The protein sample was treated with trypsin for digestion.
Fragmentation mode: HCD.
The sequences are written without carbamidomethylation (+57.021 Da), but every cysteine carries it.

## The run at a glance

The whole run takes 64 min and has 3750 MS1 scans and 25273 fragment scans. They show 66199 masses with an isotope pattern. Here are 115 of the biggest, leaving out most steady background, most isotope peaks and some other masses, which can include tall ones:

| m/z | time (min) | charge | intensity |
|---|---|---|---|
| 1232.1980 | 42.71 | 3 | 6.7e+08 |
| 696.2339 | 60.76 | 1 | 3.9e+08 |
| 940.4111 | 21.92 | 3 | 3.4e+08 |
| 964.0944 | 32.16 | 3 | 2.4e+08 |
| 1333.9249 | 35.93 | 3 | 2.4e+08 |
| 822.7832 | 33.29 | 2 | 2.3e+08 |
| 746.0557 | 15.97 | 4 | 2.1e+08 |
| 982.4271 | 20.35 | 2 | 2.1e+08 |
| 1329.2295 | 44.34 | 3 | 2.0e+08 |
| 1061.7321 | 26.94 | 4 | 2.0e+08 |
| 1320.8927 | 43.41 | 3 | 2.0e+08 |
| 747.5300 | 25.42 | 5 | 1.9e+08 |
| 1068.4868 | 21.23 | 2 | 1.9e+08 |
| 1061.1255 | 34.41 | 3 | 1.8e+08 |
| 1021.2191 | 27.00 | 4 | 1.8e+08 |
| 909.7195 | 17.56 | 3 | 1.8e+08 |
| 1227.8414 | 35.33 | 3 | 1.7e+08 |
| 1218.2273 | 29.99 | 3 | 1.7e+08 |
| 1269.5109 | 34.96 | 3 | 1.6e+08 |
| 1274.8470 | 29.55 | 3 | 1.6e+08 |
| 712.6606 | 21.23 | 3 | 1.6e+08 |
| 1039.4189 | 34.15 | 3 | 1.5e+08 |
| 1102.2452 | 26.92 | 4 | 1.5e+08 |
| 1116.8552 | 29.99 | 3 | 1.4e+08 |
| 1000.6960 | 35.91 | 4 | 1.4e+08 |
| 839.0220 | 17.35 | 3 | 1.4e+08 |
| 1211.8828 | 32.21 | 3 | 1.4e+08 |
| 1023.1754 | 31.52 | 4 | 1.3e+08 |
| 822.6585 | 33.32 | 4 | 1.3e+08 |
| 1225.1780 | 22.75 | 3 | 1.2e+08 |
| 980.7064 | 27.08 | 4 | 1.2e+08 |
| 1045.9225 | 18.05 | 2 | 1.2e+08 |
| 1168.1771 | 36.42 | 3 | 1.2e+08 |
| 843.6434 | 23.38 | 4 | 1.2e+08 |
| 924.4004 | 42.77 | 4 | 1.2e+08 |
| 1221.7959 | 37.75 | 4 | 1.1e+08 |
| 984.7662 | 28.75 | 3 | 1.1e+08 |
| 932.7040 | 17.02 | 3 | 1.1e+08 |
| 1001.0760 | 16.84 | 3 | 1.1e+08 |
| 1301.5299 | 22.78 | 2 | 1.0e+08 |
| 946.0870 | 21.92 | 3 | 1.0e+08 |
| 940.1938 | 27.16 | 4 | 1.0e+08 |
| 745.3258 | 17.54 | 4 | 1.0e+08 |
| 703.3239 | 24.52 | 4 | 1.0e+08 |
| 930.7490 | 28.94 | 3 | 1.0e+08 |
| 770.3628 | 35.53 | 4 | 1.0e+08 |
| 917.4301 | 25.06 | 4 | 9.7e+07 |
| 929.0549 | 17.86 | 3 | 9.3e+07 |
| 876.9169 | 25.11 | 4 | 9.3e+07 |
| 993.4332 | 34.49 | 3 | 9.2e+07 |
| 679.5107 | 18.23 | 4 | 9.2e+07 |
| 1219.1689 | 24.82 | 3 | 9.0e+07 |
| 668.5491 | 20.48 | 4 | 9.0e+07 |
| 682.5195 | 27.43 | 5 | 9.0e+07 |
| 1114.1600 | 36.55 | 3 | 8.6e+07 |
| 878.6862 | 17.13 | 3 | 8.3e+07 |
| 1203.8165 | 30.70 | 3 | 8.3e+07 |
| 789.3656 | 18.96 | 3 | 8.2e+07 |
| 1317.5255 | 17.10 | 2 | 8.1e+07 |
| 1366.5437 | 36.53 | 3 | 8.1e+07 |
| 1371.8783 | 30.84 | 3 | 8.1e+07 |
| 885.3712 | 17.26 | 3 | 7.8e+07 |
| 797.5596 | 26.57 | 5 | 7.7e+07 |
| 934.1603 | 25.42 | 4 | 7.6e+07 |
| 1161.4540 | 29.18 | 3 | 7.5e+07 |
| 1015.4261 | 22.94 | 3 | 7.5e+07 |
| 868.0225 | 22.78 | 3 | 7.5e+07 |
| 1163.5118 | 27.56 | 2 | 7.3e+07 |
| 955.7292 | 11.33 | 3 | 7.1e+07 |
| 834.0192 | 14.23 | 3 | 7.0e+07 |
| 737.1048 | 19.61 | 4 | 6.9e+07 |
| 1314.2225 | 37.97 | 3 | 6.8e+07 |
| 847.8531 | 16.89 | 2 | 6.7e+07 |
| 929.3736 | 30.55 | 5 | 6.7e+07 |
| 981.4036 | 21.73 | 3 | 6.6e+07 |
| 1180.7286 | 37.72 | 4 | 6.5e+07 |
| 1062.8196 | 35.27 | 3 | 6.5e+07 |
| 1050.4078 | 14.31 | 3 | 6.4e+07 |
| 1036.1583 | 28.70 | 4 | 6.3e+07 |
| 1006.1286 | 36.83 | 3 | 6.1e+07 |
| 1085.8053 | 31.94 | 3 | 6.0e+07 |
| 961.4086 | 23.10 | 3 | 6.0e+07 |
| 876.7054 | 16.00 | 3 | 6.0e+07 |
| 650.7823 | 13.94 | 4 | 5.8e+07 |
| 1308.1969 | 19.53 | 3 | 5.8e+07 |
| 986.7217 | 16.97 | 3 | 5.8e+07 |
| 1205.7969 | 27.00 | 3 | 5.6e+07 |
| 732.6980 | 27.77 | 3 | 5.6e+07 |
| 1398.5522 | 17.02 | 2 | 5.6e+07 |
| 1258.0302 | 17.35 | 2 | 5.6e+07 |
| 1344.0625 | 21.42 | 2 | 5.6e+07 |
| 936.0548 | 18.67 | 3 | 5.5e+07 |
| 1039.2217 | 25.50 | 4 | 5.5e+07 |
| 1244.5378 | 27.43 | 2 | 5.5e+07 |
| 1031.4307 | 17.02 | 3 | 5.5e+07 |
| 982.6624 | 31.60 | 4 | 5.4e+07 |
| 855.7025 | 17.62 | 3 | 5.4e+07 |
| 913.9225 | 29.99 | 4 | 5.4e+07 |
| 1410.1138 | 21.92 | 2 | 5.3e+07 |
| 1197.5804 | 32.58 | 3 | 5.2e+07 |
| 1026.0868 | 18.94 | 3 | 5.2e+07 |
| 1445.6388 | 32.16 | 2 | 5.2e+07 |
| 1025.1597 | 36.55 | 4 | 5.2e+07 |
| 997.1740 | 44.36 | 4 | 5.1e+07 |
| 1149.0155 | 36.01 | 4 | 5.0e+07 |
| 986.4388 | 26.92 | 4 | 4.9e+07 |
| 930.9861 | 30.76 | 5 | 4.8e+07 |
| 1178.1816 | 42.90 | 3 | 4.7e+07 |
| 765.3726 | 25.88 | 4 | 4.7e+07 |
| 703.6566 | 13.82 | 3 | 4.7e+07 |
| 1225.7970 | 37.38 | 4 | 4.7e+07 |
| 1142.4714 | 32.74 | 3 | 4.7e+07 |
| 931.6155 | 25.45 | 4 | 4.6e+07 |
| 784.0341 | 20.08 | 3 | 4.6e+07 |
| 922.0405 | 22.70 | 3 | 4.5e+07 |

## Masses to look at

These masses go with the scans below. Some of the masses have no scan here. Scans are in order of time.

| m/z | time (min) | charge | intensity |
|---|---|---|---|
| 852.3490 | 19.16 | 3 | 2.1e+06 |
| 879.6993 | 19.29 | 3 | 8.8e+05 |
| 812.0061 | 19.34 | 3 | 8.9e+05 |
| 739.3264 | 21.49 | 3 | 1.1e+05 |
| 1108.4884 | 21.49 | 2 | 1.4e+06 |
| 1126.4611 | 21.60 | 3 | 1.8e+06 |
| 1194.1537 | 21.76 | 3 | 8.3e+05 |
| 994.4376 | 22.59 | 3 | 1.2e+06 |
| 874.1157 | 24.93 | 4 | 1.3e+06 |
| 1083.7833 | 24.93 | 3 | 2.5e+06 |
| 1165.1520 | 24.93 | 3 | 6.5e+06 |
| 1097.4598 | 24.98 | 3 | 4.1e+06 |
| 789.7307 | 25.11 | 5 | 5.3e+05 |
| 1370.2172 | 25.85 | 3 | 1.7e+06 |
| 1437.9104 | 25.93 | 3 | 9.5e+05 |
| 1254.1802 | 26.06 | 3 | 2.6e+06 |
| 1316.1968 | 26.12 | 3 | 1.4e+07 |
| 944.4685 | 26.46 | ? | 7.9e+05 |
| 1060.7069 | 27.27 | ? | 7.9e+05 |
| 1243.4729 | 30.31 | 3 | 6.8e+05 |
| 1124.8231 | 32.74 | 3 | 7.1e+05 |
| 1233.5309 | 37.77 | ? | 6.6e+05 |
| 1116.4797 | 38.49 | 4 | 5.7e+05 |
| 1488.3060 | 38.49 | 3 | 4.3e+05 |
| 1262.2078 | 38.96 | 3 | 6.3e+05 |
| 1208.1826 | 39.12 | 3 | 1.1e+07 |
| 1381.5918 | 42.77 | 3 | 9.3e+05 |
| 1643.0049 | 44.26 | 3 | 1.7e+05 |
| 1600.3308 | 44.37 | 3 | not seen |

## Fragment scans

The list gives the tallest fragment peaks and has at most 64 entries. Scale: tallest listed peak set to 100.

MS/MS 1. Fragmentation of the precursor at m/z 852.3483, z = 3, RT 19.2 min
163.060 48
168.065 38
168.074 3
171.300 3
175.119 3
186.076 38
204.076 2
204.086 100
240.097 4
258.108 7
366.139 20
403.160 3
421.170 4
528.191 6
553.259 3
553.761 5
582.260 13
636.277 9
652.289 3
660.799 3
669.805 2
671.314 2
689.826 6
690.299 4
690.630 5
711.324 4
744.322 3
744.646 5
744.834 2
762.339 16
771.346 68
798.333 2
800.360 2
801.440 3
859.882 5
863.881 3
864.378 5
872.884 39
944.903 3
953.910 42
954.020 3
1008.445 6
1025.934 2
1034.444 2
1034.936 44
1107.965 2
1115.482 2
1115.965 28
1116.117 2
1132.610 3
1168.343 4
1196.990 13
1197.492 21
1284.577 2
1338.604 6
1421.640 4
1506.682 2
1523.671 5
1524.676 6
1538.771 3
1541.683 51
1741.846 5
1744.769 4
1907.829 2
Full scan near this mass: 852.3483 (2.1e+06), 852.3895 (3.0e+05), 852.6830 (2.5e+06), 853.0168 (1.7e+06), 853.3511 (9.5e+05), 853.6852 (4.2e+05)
Peptide call: EQYIHEN[+1216.4229]YSR
Certainty: high
Alternative assignments: none in contention
Fragment matches:
175.119 → y1 +R
258.108 → b2 +EQ
421.170 → b3 +Y
671.314 → b5 +IH
800.360 → b6 +E
240.097 → b2-H2O
403.160 → b3-H2O
168.065 → HexNAc-2H2O oxonium
186.076 → HexNAc-H2O oxonium
204.086 → HexNAc oxonium
366.139 → HexHexNAc oxonium
528.191 → Hex2HexNAc oxonium
582.260 → Y2^3
636.277 → Y3^3
669.805 → Y0^2
690.299 → Y4^3
771.346 → Y1^2
872.884 → Y2^2
953.910 → Y3^2
1034.936 → Y4^2
1115.965 → Y5^2
1338.604 → Y0
1541.683 → Y1
1744.769 → Y2
690.630 → Y4^3 isotope

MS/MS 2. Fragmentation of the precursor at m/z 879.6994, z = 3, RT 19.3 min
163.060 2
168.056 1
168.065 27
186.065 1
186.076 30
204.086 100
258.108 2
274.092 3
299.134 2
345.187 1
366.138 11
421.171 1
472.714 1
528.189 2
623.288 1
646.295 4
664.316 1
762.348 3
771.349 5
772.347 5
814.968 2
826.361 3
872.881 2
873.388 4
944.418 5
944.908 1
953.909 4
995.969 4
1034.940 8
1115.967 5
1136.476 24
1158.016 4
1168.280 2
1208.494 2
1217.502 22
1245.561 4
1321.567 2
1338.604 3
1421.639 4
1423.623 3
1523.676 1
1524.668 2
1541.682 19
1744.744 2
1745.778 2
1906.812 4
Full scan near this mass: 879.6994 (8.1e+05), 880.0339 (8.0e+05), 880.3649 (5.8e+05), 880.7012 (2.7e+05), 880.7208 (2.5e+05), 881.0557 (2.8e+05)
Peptide call: EQYIHEN[+1298.4760]YSR
Certainty: high
Alternative assignments: none in contention
Fragment matches:
258.108 → b2 +EQ
421.171 → b3 +Y
168.065 → HexNAc-2H2O oxonium
186.076 → HexNAc-H2O oxonium
204.086 → HexNAc oxonium
366.138 → HexHexNAc oxonium
528.189 → Hex2HexNAc oxonium
771.349 → Y1^2
872.881 → Y2^2
953.909 → Y3^2
1034.940 → Y4^2
1115.967 → Y5^2
1338.604 → Y0
1541.682 → Y1
1744.744 → Y2
1906.812 → Y3
873.388 → Y2^2 isotope

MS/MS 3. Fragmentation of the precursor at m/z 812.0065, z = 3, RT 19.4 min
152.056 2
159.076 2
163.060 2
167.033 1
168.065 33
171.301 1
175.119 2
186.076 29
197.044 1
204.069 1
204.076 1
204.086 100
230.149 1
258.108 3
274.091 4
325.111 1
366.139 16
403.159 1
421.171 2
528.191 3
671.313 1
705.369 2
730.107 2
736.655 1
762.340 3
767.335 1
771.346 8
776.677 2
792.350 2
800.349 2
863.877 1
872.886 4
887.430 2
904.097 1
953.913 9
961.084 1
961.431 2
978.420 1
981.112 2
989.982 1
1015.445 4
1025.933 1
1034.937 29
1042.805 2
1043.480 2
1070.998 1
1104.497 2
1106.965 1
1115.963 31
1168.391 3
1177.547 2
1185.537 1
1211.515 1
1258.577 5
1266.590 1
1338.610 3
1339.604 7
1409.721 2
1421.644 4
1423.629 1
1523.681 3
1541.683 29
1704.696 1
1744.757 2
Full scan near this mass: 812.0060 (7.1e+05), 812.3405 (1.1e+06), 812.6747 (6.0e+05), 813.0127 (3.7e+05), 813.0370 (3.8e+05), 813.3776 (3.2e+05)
Peptide call: EQYIHEN[+1095.3966]YSR
Certainty: high
Alternative assignments: none in contention
Fragment matches:
175.119 → y1 +R
258.108 → b2 +EQ
421.171 → b3 +Y
671.313 → b5 +IH
800.349 → b6 +E
403.159 → b3-H2O
168.065 → HexNAc-2H2O oxonium
186.076 → HexNAc-H2O oxonium
204.086 → HexNAc oxonium
366.139 → HexHexNAc oxonium
528.191 → Hex2HexNAc oxonium
771.346 → Y1^2
872.886 → Y2^2
953.913 → Y3^2
1034.937 → Y4^2
1115.963 → Y5^2
1338.610 → Y0
1541.683 → Y1
1744.757 → Y2

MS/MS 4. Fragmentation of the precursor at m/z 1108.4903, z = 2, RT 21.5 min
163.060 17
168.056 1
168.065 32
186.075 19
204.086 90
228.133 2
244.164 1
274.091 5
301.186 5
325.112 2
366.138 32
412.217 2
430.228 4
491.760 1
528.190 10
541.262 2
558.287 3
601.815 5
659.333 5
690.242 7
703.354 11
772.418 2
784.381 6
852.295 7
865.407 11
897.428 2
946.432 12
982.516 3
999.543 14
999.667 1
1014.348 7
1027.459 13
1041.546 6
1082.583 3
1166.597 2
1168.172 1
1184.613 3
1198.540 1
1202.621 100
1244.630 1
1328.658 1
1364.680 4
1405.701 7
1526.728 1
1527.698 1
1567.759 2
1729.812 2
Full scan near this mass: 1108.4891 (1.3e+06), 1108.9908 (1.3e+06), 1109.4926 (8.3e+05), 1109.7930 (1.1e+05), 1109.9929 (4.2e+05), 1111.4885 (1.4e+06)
Peptide call: LN[+1216.4229]ITQEGPK
Certainty: high
Alternative assignments: none in contention
Fragment matches:
244.164 → y2 +PK
301.186 → y3 +G
430.228 → y4 +E
558.287 → y5 +Q
659.333 → y6 +T
772.418 → y7 +I
228.133 → b2 +LN
412.217 → y4-H2O
541.262 → y5-NH3
168.065 → HexNAc-2H2O oxonium
186.075 → HexNAc-H2O oxonium
204.086 → HexNAc oxonium
366.138 → HexHexNAc oxonium
528.190 → Hex2HexNAc oxonium
601.815 → Y1^2
703.354 → Y2^2
784.381 → Y3^2
865.407 → Y4^2
946.432 → Y5^2
999.543 → Y0
1202.621 → Y1
1405.701 → Y2
1567.759 → Y3
1729.812 → Y4

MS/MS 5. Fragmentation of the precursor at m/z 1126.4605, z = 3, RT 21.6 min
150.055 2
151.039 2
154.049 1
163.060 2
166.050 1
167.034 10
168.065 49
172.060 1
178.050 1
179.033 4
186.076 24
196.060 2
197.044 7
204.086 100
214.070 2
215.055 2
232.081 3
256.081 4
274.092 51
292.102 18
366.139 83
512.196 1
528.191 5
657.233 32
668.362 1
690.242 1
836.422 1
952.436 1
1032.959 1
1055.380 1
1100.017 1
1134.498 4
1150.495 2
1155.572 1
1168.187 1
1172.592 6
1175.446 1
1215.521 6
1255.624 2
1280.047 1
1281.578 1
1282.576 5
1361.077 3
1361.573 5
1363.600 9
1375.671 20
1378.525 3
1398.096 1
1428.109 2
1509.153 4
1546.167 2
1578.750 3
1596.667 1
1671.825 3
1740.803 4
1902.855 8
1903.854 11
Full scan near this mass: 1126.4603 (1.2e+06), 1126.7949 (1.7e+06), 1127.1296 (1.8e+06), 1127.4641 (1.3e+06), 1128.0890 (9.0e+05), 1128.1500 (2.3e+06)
Peptide call: unassigned

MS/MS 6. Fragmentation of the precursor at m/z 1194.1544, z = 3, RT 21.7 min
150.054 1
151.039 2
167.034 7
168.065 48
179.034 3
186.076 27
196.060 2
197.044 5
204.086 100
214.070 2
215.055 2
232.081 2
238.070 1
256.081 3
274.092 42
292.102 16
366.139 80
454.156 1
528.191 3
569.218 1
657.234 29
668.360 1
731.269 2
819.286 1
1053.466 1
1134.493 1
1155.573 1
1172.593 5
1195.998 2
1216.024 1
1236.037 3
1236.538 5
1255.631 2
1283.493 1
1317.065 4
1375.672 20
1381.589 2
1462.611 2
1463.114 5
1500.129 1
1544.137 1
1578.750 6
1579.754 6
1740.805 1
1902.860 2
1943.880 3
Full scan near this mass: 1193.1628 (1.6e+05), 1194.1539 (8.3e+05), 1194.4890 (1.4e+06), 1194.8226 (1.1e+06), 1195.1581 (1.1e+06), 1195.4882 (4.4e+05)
Peptide call: no peptide assigned

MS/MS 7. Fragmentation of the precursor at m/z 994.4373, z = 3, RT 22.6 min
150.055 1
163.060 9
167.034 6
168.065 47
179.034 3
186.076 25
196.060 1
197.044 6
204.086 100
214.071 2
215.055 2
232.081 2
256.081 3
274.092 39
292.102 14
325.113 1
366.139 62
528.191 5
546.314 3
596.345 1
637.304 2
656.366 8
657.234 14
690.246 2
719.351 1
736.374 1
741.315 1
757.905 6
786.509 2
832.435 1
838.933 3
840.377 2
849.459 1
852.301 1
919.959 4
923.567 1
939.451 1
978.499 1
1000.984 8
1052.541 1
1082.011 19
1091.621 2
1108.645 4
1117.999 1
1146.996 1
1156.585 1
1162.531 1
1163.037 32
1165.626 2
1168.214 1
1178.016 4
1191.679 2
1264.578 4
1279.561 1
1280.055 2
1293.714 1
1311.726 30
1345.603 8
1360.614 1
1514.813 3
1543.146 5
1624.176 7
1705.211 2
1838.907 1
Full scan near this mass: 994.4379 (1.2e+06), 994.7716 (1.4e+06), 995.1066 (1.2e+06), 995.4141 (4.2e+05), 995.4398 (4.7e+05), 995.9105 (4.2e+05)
Peptide call: AN[+1872.6505]HSGAVVLLK
Certainty: high
Alternative assignments: none in contention
Fragment matches:
786.509 → y8
923.567 → y9 +H
637.304 → b7
736.374 → b8 +V
849.459 → b9 +L
719.351 → b8-NH3
832.435 → b9-NH3
168.065 → HexNAc-2H2O oxonium
186.076 → HexNAc-H2O oxonium
204.086 → HexNAc oxonium
274.092 → NeuAc-H2O oxonium
292.102 → NeuAc oxonium
366.139 → HexHexNAc oxonium
528.191 → Hex2HexNAc oxonium
656.366 → Y1^2
657.234 → HexHexNAcNeuAc oxonium
757.905 → Y2^2
838.933 → Y3^2
919.959 → Y4^2
1000.984 → Y5^2
1108.645 → Y0
1311.726 → Y1
1514.813 → Y2
1838.907 → Y4

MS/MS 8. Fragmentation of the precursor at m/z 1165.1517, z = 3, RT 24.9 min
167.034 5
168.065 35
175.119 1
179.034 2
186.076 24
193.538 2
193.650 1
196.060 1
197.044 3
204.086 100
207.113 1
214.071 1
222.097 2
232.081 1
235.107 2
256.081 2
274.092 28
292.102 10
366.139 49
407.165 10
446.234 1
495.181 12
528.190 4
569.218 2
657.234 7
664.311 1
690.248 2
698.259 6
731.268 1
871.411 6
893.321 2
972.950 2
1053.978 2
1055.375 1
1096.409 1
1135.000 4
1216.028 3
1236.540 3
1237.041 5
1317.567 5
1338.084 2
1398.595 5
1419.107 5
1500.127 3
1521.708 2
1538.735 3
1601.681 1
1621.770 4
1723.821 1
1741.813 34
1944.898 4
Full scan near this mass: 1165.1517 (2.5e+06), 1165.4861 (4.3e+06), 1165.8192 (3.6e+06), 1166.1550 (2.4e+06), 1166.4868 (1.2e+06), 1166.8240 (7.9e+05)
Peptide call: AYVCGIQNSVSAN[+1954.7036]R
Certainty: high
Alternative assignments: none in contention
Fragment matches:
175.119 → y1 +R
235.107 → b2 +AY
664.311 → b6
207.113 → a2
168.065 → HexNAc-2H2O oxonium
186.076 → HexNAc-H2O oxonium
204.086 → HexNAc oxonium
274.092 → NeuAc-H2O oxonium
292.102 → NeuAc oxonium
366.139 → HexHexNAc oxonium
528.190 → Hex2HexNAc oxonium
657.234 → HexHexNAcNeuAc oxonium
871.411 → Y1^2
972.950 → Y2^2
1053.978 → Y3^2
1135.000 → Y4^2
1216.028 → Y5^2
1538.735 → Y0
1741.813 → Y1
1944.898 → Y2

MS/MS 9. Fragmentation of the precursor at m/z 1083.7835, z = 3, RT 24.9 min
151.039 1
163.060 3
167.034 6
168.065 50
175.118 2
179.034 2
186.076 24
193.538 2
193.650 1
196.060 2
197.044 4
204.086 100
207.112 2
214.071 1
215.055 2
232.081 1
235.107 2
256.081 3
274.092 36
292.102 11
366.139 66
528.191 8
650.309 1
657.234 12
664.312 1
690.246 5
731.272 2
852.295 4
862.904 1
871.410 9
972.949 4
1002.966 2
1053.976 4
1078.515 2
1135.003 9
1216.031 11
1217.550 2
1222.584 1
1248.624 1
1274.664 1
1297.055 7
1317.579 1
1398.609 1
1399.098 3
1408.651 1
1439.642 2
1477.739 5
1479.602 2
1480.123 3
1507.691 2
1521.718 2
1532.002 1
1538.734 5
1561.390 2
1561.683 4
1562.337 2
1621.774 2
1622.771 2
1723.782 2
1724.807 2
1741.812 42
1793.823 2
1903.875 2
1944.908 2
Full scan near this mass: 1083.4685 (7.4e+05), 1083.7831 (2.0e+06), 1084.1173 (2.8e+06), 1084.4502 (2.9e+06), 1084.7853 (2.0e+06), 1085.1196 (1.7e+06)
Peptide call: AYVCGIQNSVSAN[+1710.5977]R
Certainty: high
Alternative assignments: none in contention
Fragment matches:
175.118 → y1 +R
235.107 → b2 +AY
664.312 → b6
207.112 → a2
168.065 → HexNAc-2H2O oxonium
186.076 → HexNAc-H2O oxonium
204.086 → HexNAc oxonium
274.092 → NeuAc-H2O oxonium
292.102 → NeuAc oxonium
366.139 → HexHexNAc oxonium
528.191 → Hex2HexNAc oxonium
657.234 → HexHexNAcNeuAc oxonium
871.410 → Y1^2
972.949 → Y2^2
1053.976 → Y3^2
1135.003 → Y4^2
1216.031 → Y5^2
1538.734 → Y0
1741.812 → Y1
1944.908 → Y2

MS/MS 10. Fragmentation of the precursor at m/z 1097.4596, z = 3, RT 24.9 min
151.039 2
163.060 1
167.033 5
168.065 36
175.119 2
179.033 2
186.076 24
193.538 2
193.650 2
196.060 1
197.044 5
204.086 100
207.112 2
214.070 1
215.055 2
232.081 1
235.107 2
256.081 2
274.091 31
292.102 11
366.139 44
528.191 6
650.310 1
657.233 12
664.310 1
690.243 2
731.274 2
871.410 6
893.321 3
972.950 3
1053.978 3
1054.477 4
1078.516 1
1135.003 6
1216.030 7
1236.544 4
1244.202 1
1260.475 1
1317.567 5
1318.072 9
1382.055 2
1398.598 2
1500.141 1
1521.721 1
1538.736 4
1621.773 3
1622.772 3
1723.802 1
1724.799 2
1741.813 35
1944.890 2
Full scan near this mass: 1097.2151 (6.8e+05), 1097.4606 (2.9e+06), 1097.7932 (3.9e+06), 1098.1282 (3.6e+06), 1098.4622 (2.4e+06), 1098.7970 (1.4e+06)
Peptide call: AYVCGIQNSVSAN[+1751.6242]R
Certainty: high
Alternative assignments: none in contention
Fragment matches:
175.119 → y1 +R
235.107 → b2 +AY
664.310 → b6
207.112 → a2
168.065 → HexNAc-2H2O oxonium
186.076 → HexNAc-H2O oxonium
204.086 → HexNAc oxonium
274.091 → NeuAc-H2O oxonium
292.102 → NeuAc oxonium
366.139 → HexHexNAc oxonium
528.191 → Hex2HexNAc oxonium
657.233 → HexHexNAcNeuAc oxonium
871.410 → Y1^2
972.950 → Y2^2
1053.978 → Y3^2
1135.003 → Y4^2
1216.030 → Y5^2
1538.736 → Y0
1741.813 → Y1
1944.890 → Y2
1054.477 → Y3^2 isotope

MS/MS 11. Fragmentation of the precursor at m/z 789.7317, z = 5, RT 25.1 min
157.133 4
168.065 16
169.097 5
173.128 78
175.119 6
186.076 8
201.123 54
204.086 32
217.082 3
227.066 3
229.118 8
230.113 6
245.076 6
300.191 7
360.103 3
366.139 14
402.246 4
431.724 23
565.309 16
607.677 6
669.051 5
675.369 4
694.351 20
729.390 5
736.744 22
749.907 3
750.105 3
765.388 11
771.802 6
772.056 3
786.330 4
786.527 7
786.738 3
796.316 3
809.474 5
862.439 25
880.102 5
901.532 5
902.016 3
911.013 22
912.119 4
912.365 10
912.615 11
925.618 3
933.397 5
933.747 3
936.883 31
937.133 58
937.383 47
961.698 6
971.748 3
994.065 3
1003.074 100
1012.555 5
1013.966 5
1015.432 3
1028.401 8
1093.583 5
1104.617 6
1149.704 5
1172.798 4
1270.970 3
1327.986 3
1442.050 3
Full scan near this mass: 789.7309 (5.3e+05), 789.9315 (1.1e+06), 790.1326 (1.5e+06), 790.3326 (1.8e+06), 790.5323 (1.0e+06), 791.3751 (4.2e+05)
Peptide call: TVVEDDEDEDGDDLLHHHHGSHCSSSGDPAEYNLR
Certainty: high
Alternative assignments: none in contention
Fragment matches:
175.119 → y1 +R
402.246 → y3 +NL
565.309 → y4 +Y
694.351 → y5 +E
765.388 → y6 +A
862.439 → y7 +P
431.724 → y7^2
971.748 → y26^3
1172.798 → y31^3
201.123 → b2 +TV
300.191 → b3 +V
1028.401 → b28^3
173.128 → a2
786.330 → precursor-NH3^5
360.103 → internal EDD
786.527 → precursor-NH3^5 isotope

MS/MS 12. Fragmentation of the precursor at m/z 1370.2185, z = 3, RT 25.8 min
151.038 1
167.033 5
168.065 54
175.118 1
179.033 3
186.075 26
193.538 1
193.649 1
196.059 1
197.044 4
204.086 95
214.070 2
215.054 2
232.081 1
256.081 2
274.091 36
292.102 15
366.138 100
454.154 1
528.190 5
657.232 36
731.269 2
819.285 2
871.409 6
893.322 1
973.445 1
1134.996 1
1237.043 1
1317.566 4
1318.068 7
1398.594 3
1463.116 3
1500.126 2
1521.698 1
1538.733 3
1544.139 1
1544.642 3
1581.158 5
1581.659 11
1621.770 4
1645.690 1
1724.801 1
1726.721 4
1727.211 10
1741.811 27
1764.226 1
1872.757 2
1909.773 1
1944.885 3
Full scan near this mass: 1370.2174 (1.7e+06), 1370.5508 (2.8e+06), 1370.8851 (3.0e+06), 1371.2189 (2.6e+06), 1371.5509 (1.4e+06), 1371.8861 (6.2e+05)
Peptide call: unknown

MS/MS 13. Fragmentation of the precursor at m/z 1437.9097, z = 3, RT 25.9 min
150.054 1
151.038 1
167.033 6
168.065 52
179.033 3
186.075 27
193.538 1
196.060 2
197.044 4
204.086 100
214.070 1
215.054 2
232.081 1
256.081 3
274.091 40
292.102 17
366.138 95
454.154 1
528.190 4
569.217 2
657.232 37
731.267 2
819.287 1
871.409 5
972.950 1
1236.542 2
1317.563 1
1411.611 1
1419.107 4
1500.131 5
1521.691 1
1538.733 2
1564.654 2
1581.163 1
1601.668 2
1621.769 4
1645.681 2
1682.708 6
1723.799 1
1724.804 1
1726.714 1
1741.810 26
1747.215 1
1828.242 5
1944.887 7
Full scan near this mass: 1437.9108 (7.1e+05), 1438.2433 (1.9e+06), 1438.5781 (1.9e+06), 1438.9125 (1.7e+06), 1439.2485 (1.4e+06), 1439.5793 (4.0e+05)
Peptide call: unassigned

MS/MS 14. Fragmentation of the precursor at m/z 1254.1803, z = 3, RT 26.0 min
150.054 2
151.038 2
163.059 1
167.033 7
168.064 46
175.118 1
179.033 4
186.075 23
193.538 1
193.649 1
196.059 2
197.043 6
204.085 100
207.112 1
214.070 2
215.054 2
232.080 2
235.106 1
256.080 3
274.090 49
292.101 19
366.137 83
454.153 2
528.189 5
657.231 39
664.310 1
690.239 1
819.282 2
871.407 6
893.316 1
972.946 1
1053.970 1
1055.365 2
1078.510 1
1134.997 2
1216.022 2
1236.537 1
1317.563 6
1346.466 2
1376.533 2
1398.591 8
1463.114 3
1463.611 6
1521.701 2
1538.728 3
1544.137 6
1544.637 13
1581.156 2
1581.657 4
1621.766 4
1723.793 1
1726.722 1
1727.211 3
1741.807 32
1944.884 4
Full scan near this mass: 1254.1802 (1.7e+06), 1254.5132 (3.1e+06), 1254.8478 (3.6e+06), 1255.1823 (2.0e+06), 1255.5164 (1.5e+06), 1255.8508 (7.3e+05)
Peptide call: AYVCGIQNSVSANR carrying about 2222 Da of N-glycan of unsettled composition
Certainty: high
Alternative assignments: none in contention
Fragment matches:
175.118 → y1 +R
235.106 → b2 +AY
664.310 → b6
207.112 → a2
168.064 → HexNAc-2H2O oxonium
186.075 → HexNAc-H2O oxonium
204.085 → HexNAc oxonium
274.090 → NeuAc-H2O oxonium
292.101 → NeuAc oxonium
366.137 → HexHexNAc oxonium
528.189 → Hex2HexNAc oxonium
657.231 → HexHexNAcNeuAc oxonium
871.407 → Y1^2
972.946 → Y2^2
1053.970 → Y3^2
1134.997 → Y4^2
1216.022 → Y5^2
1538.728 → Y0
1741.807 → Y1
1944.884 → Y2

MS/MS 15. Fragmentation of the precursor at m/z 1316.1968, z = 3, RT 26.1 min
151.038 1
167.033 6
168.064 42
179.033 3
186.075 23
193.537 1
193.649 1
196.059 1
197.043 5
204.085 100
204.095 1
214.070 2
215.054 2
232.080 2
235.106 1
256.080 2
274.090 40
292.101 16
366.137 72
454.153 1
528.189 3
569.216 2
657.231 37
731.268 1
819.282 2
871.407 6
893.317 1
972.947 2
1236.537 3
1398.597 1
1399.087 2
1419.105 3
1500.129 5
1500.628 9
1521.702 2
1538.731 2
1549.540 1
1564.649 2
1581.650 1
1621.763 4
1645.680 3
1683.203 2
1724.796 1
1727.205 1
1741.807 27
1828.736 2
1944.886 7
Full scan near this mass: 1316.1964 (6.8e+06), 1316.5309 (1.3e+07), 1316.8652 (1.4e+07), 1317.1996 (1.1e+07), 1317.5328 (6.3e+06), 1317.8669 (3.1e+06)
Peptide call: no peptide assigned

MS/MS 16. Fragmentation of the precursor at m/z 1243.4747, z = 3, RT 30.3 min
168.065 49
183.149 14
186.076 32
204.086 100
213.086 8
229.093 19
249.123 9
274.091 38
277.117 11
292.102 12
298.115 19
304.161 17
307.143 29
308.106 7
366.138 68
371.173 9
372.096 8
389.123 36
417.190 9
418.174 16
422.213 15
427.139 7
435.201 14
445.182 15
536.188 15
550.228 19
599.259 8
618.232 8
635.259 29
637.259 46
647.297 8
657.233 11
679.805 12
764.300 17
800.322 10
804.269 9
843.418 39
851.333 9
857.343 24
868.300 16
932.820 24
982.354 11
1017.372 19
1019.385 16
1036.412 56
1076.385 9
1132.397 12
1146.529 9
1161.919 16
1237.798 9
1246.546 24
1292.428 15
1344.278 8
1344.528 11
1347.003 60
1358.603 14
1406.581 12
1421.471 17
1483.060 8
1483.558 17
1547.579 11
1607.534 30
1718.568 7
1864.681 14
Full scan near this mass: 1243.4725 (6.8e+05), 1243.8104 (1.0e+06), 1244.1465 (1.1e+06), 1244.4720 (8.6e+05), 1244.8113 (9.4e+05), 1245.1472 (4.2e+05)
Peptide call: NNCFVESGQPICGNGMVEQGEECDCGYSDQCK
Certainty: very high
Alternative assignments: none in contention
Fragment matches:
307.143 → y2 +CK
435.201 → y3 +Q
550.228 → y4 +D
637.259 → y5 +S
800.322 → y6 +Y
857.343 → y7 +G
1017.372 → y8 +C
1132.397 → y9 +D
1292.428 → y10 +C
1421.471 → y11 +E
1607.534 → y13 +GE
804.269 → y13^2
868.300 → y14^2 +Q
932.820 → y15^2 +E
982.354 → y16^2 +V
1076.385 → y18^2 +GM
1161.919 → y20^2 +GN
1347.003 → y23^2 +PIC
1483.060 → y26^2 +SGQ
1547.579 → y27^2 +E
229.093 → b2 +NN
389.123 → b3 +C
536.188 → b4 +F
635.259 → b5 +V
764.300 → b6 +E
851.333 → b7 +S
1036.412 → b9 +GQ
1246.546 → b11 +PI
1406.581 → b12 +C
417.190 → y3-H2O
418.174 → y3-NH3
1718.568 → y14-NH3
372.096 → b3-NH3
618.232 → b5-NH3
1019.385 → b9-NH3
1237.798 → precursor-NH3^3
308.106 → internal CF
371.173 → internal PIC
445.182 → internal ICGN
599.259 → internal PICGNG
1483.558 → y26^2 isotope

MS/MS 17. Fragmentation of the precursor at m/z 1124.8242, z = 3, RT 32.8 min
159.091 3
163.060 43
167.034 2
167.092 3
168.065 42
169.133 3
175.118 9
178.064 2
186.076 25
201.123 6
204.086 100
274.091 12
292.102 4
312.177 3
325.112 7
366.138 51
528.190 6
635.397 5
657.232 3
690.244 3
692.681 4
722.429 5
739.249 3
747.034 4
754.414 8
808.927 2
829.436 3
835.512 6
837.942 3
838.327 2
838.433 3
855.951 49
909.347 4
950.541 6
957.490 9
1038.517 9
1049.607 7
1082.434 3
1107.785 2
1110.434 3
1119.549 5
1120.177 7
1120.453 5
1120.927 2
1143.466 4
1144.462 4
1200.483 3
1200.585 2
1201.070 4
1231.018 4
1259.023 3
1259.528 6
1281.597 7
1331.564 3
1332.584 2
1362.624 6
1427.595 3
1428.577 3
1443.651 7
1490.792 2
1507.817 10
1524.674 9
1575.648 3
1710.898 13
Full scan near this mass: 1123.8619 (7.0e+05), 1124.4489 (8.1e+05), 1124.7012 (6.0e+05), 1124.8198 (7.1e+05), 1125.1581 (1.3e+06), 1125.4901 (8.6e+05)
Peptide call: NGSSIVDLSPLIHR, glycosylated (about 1865 Da of glycan, composition uncertain)
Certainty: high
Alternative assignments: none in contention
Fragment matches:
175.118 → y1 +R
312.177 → y2 +H
635.397 → y5 +PLI
722.429 → y6 +S
835.512 → y7 +L
950.541 → y8 +D
1049.607 → y9 +V
168.065 → HexNAc-2H2O oxonium
186.076 → HexNAc-H2O oxonium
204.086 → HexNAc oxonium
366.138 → HexHexNAc oxonium
528.190 → Hex2HexNAc oxonium
692.681 → Y3^3
754.414 → Y0^2
855.951 → Y1^2
957.490 → Y2^2
1038.517 → Y3^2
1119.549 → Y4^2
1507.817 → Y0
1710.898 → Y1
201.123 → internal SI

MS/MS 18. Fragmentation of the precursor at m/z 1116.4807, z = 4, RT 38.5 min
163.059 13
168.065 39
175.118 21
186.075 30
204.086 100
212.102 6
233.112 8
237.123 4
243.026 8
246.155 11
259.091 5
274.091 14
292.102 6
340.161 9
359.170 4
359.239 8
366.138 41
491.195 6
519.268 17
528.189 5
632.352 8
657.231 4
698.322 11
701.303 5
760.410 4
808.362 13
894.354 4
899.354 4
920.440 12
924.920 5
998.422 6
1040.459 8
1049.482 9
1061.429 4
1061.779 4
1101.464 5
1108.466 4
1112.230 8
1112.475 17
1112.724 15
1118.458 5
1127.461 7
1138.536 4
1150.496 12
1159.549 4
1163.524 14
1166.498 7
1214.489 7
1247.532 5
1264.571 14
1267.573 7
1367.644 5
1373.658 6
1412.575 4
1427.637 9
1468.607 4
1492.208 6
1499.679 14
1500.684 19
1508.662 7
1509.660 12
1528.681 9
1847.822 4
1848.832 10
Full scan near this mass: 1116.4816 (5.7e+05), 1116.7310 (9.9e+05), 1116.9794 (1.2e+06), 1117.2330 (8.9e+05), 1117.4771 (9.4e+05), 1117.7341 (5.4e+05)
Peptide call: MPICEHMVESPTCSQMSNLVCGTDGLTYTNECQLCLAR
Certainty: very high
Alternative assignments: none in contention
Fragment matches:
175.118 → y1 +R
246.155 → y2 +A
359.239 → y3 +L
519.268 → y4 +C
632.352 → y5 +L
760.410 → y6 +Q
920.440 → y7 +C
1049.482 → y8 +E
1163.524 → y9 +N
1264.571 → y10 +T
1427.637 → y11 +Y
1528.681 → y12 +T
899.354 → b7
998.422 → b8 +V
1127.461 → b9 +E
1214.489 → b10 +S
894.354 → b15^2
1166.498 → b20^2
Probably co-isolated: LYQSAGGMPGGMPGGFPGGGAPPSGGASSGPTIEEVD/3 at m/z 1116.17, with y2 233.112, y4 491.195, b8 808.362, b12 1150.496, y16 1499.679, b16 1508.662, b21 1847.822

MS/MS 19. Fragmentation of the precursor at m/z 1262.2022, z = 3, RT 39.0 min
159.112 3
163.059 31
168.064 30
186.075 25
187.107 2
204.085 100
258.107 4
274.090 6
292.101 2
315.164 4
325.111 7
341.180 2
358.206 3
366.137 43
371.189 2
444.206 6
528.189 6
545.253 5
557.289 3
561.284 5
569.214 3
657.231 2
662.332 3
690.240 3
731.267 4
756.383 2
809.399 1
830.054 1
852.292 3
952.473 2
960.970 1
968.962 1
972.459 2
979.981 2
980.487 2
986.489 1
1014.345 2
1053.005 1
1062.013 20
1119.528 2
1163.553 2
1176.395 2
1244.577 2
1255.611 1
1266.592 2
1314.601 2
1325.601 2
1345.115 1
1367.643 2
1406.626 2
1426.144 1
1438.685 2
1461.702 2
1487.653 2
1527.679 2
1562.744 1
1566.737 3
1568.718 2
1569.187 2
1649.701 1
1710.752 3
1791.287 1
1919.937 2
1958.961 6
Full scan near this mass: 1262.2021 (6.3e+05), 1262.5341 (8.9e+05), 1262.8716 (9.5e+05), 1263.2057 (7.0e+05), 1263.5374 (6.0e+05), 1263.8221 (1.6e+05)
Peptide call: SVQEIQATFFYFTPNK with an N-glycan of about 1865 Da, composition not settled
Certainty: high
Alternative assignments: none in contention
Fragment matches:
358.206 → y3 +PNK
187.107 → b2 +SV
315.164 → b3 +Q
444.206 → b4 +E
557.289 → b5 +I
756.383 → b7 +QA
1461.702 → b12
1562.744 → b13 +T
341.180 → y3-NH3
986.489 → b9-H2O
159.112 → a2
168.064 → HexNAc-2H2O oxonium
186.075 → HexNAc-H2O oxonium
204.085 → HexNAc oxonium
366.137 → HexHexNAc oxonium
528.189 → Hex2HexNAc oxonium
830.054 → Y3^3
1062.013 → Y1^2
1163.553 → Y2^2
1244.577 → Y3^2
1325.601 → Y4^2
1406.626 → Y5^2
1919.937 → Y0
258.107 → internal QE
371.189 → internal QEI

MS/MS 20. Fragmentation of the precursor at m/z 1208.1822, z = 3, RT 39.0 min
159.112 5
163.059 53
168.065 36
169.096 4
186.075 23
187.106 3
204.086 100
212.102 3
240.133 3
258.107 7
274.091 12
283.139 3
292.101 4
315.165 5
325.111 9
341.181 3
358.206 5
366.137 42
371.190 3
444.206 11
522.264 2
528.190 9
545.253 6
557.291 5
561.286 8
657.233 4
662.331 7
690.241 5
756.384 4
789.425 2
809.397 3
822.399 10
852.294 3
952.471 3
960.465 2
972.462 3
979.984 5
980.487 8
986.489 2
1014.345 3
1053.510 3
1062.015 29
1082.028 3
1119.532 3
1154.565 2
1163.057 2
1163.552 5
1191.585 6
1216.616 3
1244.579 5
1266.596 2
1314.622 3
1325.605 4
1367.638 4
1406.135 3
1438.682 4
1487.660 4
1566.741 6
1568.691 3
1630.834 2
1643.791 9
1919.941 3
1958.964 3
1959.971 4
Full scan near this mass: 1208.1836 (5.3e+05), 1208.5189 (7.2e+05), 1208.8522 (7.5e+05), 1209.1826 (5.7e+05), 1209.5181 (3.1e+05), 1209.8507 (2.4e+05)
Peptide call: SVQEIQATFFYFTPNK carrying about 1703 Da of N-glycan of unsettled composition
Certainty: high
Alternative assignments: none in contention
Fragment matches:
358.206 → y3 +PNK
187.106 → b2 +SV
315.165 → b3 +Q
444.206 → b4 +E
557.291 → b5 +I
756.384 → b7 +QA
1314.622 → b11
341.181 → y3-NH3
169.096 → b2-H2O
986.489 → b9-H2O
159.112 → a2
168.065 → HexNAc-2H2O oxonium
186.075 → HexNAc-H2O oxonium
204.086 → HexNAc oxonium
366.137 → HexHexNAc oxonium
528.190 → Hex2HexNAc oxonium
1062.015 → Y1^2
1163.552 → Y2^2
1244.579 → Y3^2
1325.605 → Y4^2
1919.941 → Y0
212.102 → internal PN
258.107 → internal QE
371.190 → internal QEI

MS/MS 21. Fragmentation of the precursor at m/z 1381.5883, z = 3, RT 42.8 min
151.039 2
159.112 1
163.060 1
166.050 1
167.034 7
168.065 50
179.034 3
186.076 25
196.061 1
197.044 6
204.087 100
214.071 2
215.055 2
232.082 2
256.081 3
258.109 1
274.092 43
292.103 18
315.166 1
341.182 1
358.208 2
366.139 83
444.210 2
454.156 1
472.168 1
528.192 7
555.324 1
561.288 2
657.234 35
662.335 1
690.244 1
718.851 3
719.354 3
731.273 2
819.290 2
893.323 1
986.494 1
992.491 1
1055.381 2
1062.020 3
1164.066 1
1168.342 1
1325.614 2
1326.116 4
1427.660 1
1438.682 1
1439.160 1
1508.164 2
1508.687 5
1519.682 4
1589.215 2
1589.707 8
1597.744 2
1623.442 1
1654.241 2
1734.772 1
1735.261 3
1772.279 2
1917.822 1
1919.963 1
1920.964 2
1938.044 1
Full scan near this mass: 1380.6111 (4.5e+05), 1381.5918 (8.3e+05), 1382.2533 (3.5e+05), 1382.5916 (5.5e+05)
Peptide call: SVQEIQATFFYFTPNK carrying about 2223 Da of N-glycan of unsettled composition
Certainty: high
Alternative assignments: none in contention
Fragment matches:
358.208 → y3 +PNK
315.166 → b3 +SVQ
444.210 → b4 +E
341.182 → y3-NH3
986.494 → b9-H2O
159.112 → a2
168.065 → HexNAc-2H2O oxonium
186.076 → HexNAc-H2O oxonium
204.087 → HexNAc oxonium
366.139 → HexHexNAc oxonium
528.192 → Hex2HexNAc oxonium
1062.020 → Y1^2
1325.614 → Y4^2
1919.963 → Y0
258.109 → internal QE
1326.116 → Y4^2 isotope
1920.964 → Y0 isotope

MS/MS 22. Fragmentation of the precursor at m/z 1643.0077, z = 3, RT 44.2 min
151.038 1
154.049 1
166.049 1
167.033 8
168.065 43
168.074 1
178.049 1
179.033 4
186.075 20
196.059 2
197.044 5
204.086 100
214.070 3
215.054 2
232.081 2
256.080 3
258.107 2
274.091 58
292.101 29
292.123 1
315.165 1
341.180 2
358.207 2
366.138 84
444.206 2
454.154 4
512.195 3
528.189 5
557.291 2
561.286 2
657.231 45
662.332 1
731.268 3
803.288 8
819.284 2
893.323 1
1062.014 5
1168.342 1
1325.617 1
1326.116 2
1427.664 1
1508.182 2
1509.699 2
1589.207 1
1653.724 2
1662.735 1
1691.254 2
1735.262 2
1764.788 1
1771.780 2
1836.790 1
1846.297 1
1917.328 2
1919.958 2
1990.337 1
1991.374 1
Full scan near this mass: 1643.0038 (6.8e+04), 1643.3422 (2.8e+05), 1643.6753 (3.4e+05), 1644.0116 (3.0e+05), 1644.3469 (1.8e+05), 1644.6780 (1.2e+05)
Peptide call: SVQEIQATFFYFTPN[+3007.0580]K
Certainty: high
Alternative assignments: none in contention
Fragment matches:
358.207 → y3 +PNK
315.165 → b3 +SVQ
444.206 → b4 +E
557.291 → b5 +I
341.180 → y3-NH3
168.065 → HexNAc-2H2O oxonium
186.075 → HexNAc-H2O oxonium
204.086 → HexNAc oxonium
274.091 → NeuAc-H2O oxonium
292.101 → NeuAc oxonium
366.138 → HexHexNAc oxonium
512.195 → HexHexNAcFuc oxonium
528.189 → Hex2HexNAc oxonium
657.231 → HexHexNAcNeuAc oxonium
1062.014 → Y1^2
1325.617 → Y4^2
1919.958 → Y0
258.107 → internal QE
1326.116 → Y4^2 isotope

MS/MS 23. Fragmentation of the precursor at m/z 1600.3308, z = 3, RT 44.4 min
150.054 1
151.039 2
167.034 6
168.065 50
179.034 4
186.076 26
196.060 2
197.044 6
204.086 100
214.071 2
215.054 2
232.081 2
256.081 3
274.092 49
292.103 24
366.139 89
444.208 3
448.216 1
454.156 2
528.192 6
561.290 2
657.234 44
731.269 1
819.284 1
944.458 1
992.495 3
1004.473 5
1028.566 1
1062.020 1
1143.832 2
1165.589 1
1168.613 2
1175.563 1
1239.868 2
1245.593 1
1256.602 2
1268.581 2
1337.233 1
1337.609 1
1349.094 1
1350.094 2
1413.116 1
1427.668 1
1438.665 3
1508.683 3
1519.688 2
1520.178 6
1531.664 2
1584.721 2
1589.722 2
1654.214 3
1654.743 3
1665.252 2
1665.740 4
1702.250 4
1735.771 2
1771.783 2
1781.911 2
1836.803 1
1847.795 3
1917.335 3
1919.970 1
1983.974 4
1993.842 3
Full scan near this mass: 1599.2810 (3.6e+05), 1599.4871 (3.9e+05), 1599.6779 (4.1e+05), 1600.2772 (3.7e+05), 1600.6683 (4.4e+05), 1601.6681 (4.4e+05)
Peptide call: unidentified

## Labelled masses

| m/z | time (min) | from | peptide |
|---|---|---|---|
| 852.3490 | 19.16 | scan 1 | EQYIHEN[+1216.4229]YSR |
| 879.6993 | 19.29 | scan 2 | EQYIHEN[+1298.4760]YSR |
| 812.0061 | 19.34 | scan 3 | EQYIHEN[+1095.3966]YSR |
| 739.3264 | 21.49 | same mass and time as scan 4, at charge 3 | LN[+1216.4229]ITQEGPK |
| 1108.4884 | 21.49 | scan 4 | LN[+1216.4229]ITQEGPK |
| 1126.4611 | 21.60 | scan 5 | unassigned |
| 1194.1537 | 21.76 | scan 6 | unassigned |
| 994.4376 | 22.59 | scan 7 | AN[+1872.6505]HSGAVVLLK |
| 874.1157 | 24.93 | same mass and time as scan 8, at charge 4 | AYVCGIQNSVSAN[+1954.7036]R |
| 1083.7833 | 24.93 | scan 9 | AYVCGIQNSVSAN[+1710.5977]R |
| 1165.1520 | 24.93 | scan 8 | AYVCGIQNSVSAN[+1954.7036]R |
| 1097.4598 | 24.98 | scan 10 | AYVCGIQNSVSAN[+1751.6242]R |
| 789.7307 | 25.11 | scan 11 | TVVEDDEDEDGDDLLHHHHGSHCSSSGDPAEYNLR |
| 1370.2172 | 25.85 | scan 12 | unassigned |
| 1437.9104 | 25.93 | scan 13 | unassigned |
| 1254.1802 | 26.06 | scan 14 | AYVCGIQNSVSANR plus an N-glycan near 2222 Da; its composition is open |
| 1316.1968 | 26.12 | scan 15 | unassigned |
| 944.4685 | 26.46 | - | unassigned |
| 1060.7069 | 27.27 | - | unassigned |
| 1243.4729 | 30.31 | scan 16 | NNCFVESGQPICGNGMVEQGEECDCGYSDQCK |
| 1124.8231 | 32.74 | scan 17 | NGSSIVDLSPLIHR carrying about 1865 Da of N-glycan of unsettled composition |
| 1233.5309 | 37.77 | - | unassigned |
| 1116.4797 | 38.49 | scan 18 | MPICEHMVESPTCSQMSNLVCGTDGLTYTNECQLCLAR |
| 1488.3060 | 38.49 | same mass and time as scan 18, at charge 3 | MPICEHMVESPTCSQMSNLVCGTDGLTYTNECQLCLAR |
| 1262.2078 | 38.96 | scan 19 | SVQEIQATFFYFTPNK plus an N-glycan near 1865 Da; its composition is open |
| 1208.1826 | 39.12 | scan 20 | SVQEIQATFFYFTPNK plus an N-glycan near 1703 Da; its composition is open |
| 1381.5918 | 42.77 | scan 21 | SVQEIQATFFYFTPNK carrying about 2223 Da of N-glycan of unsettled composition |
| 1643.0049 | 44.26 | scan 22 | SVQEIQATFFYFTPN[+3007.0580]K |
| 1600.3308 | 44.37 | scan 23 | unassigned |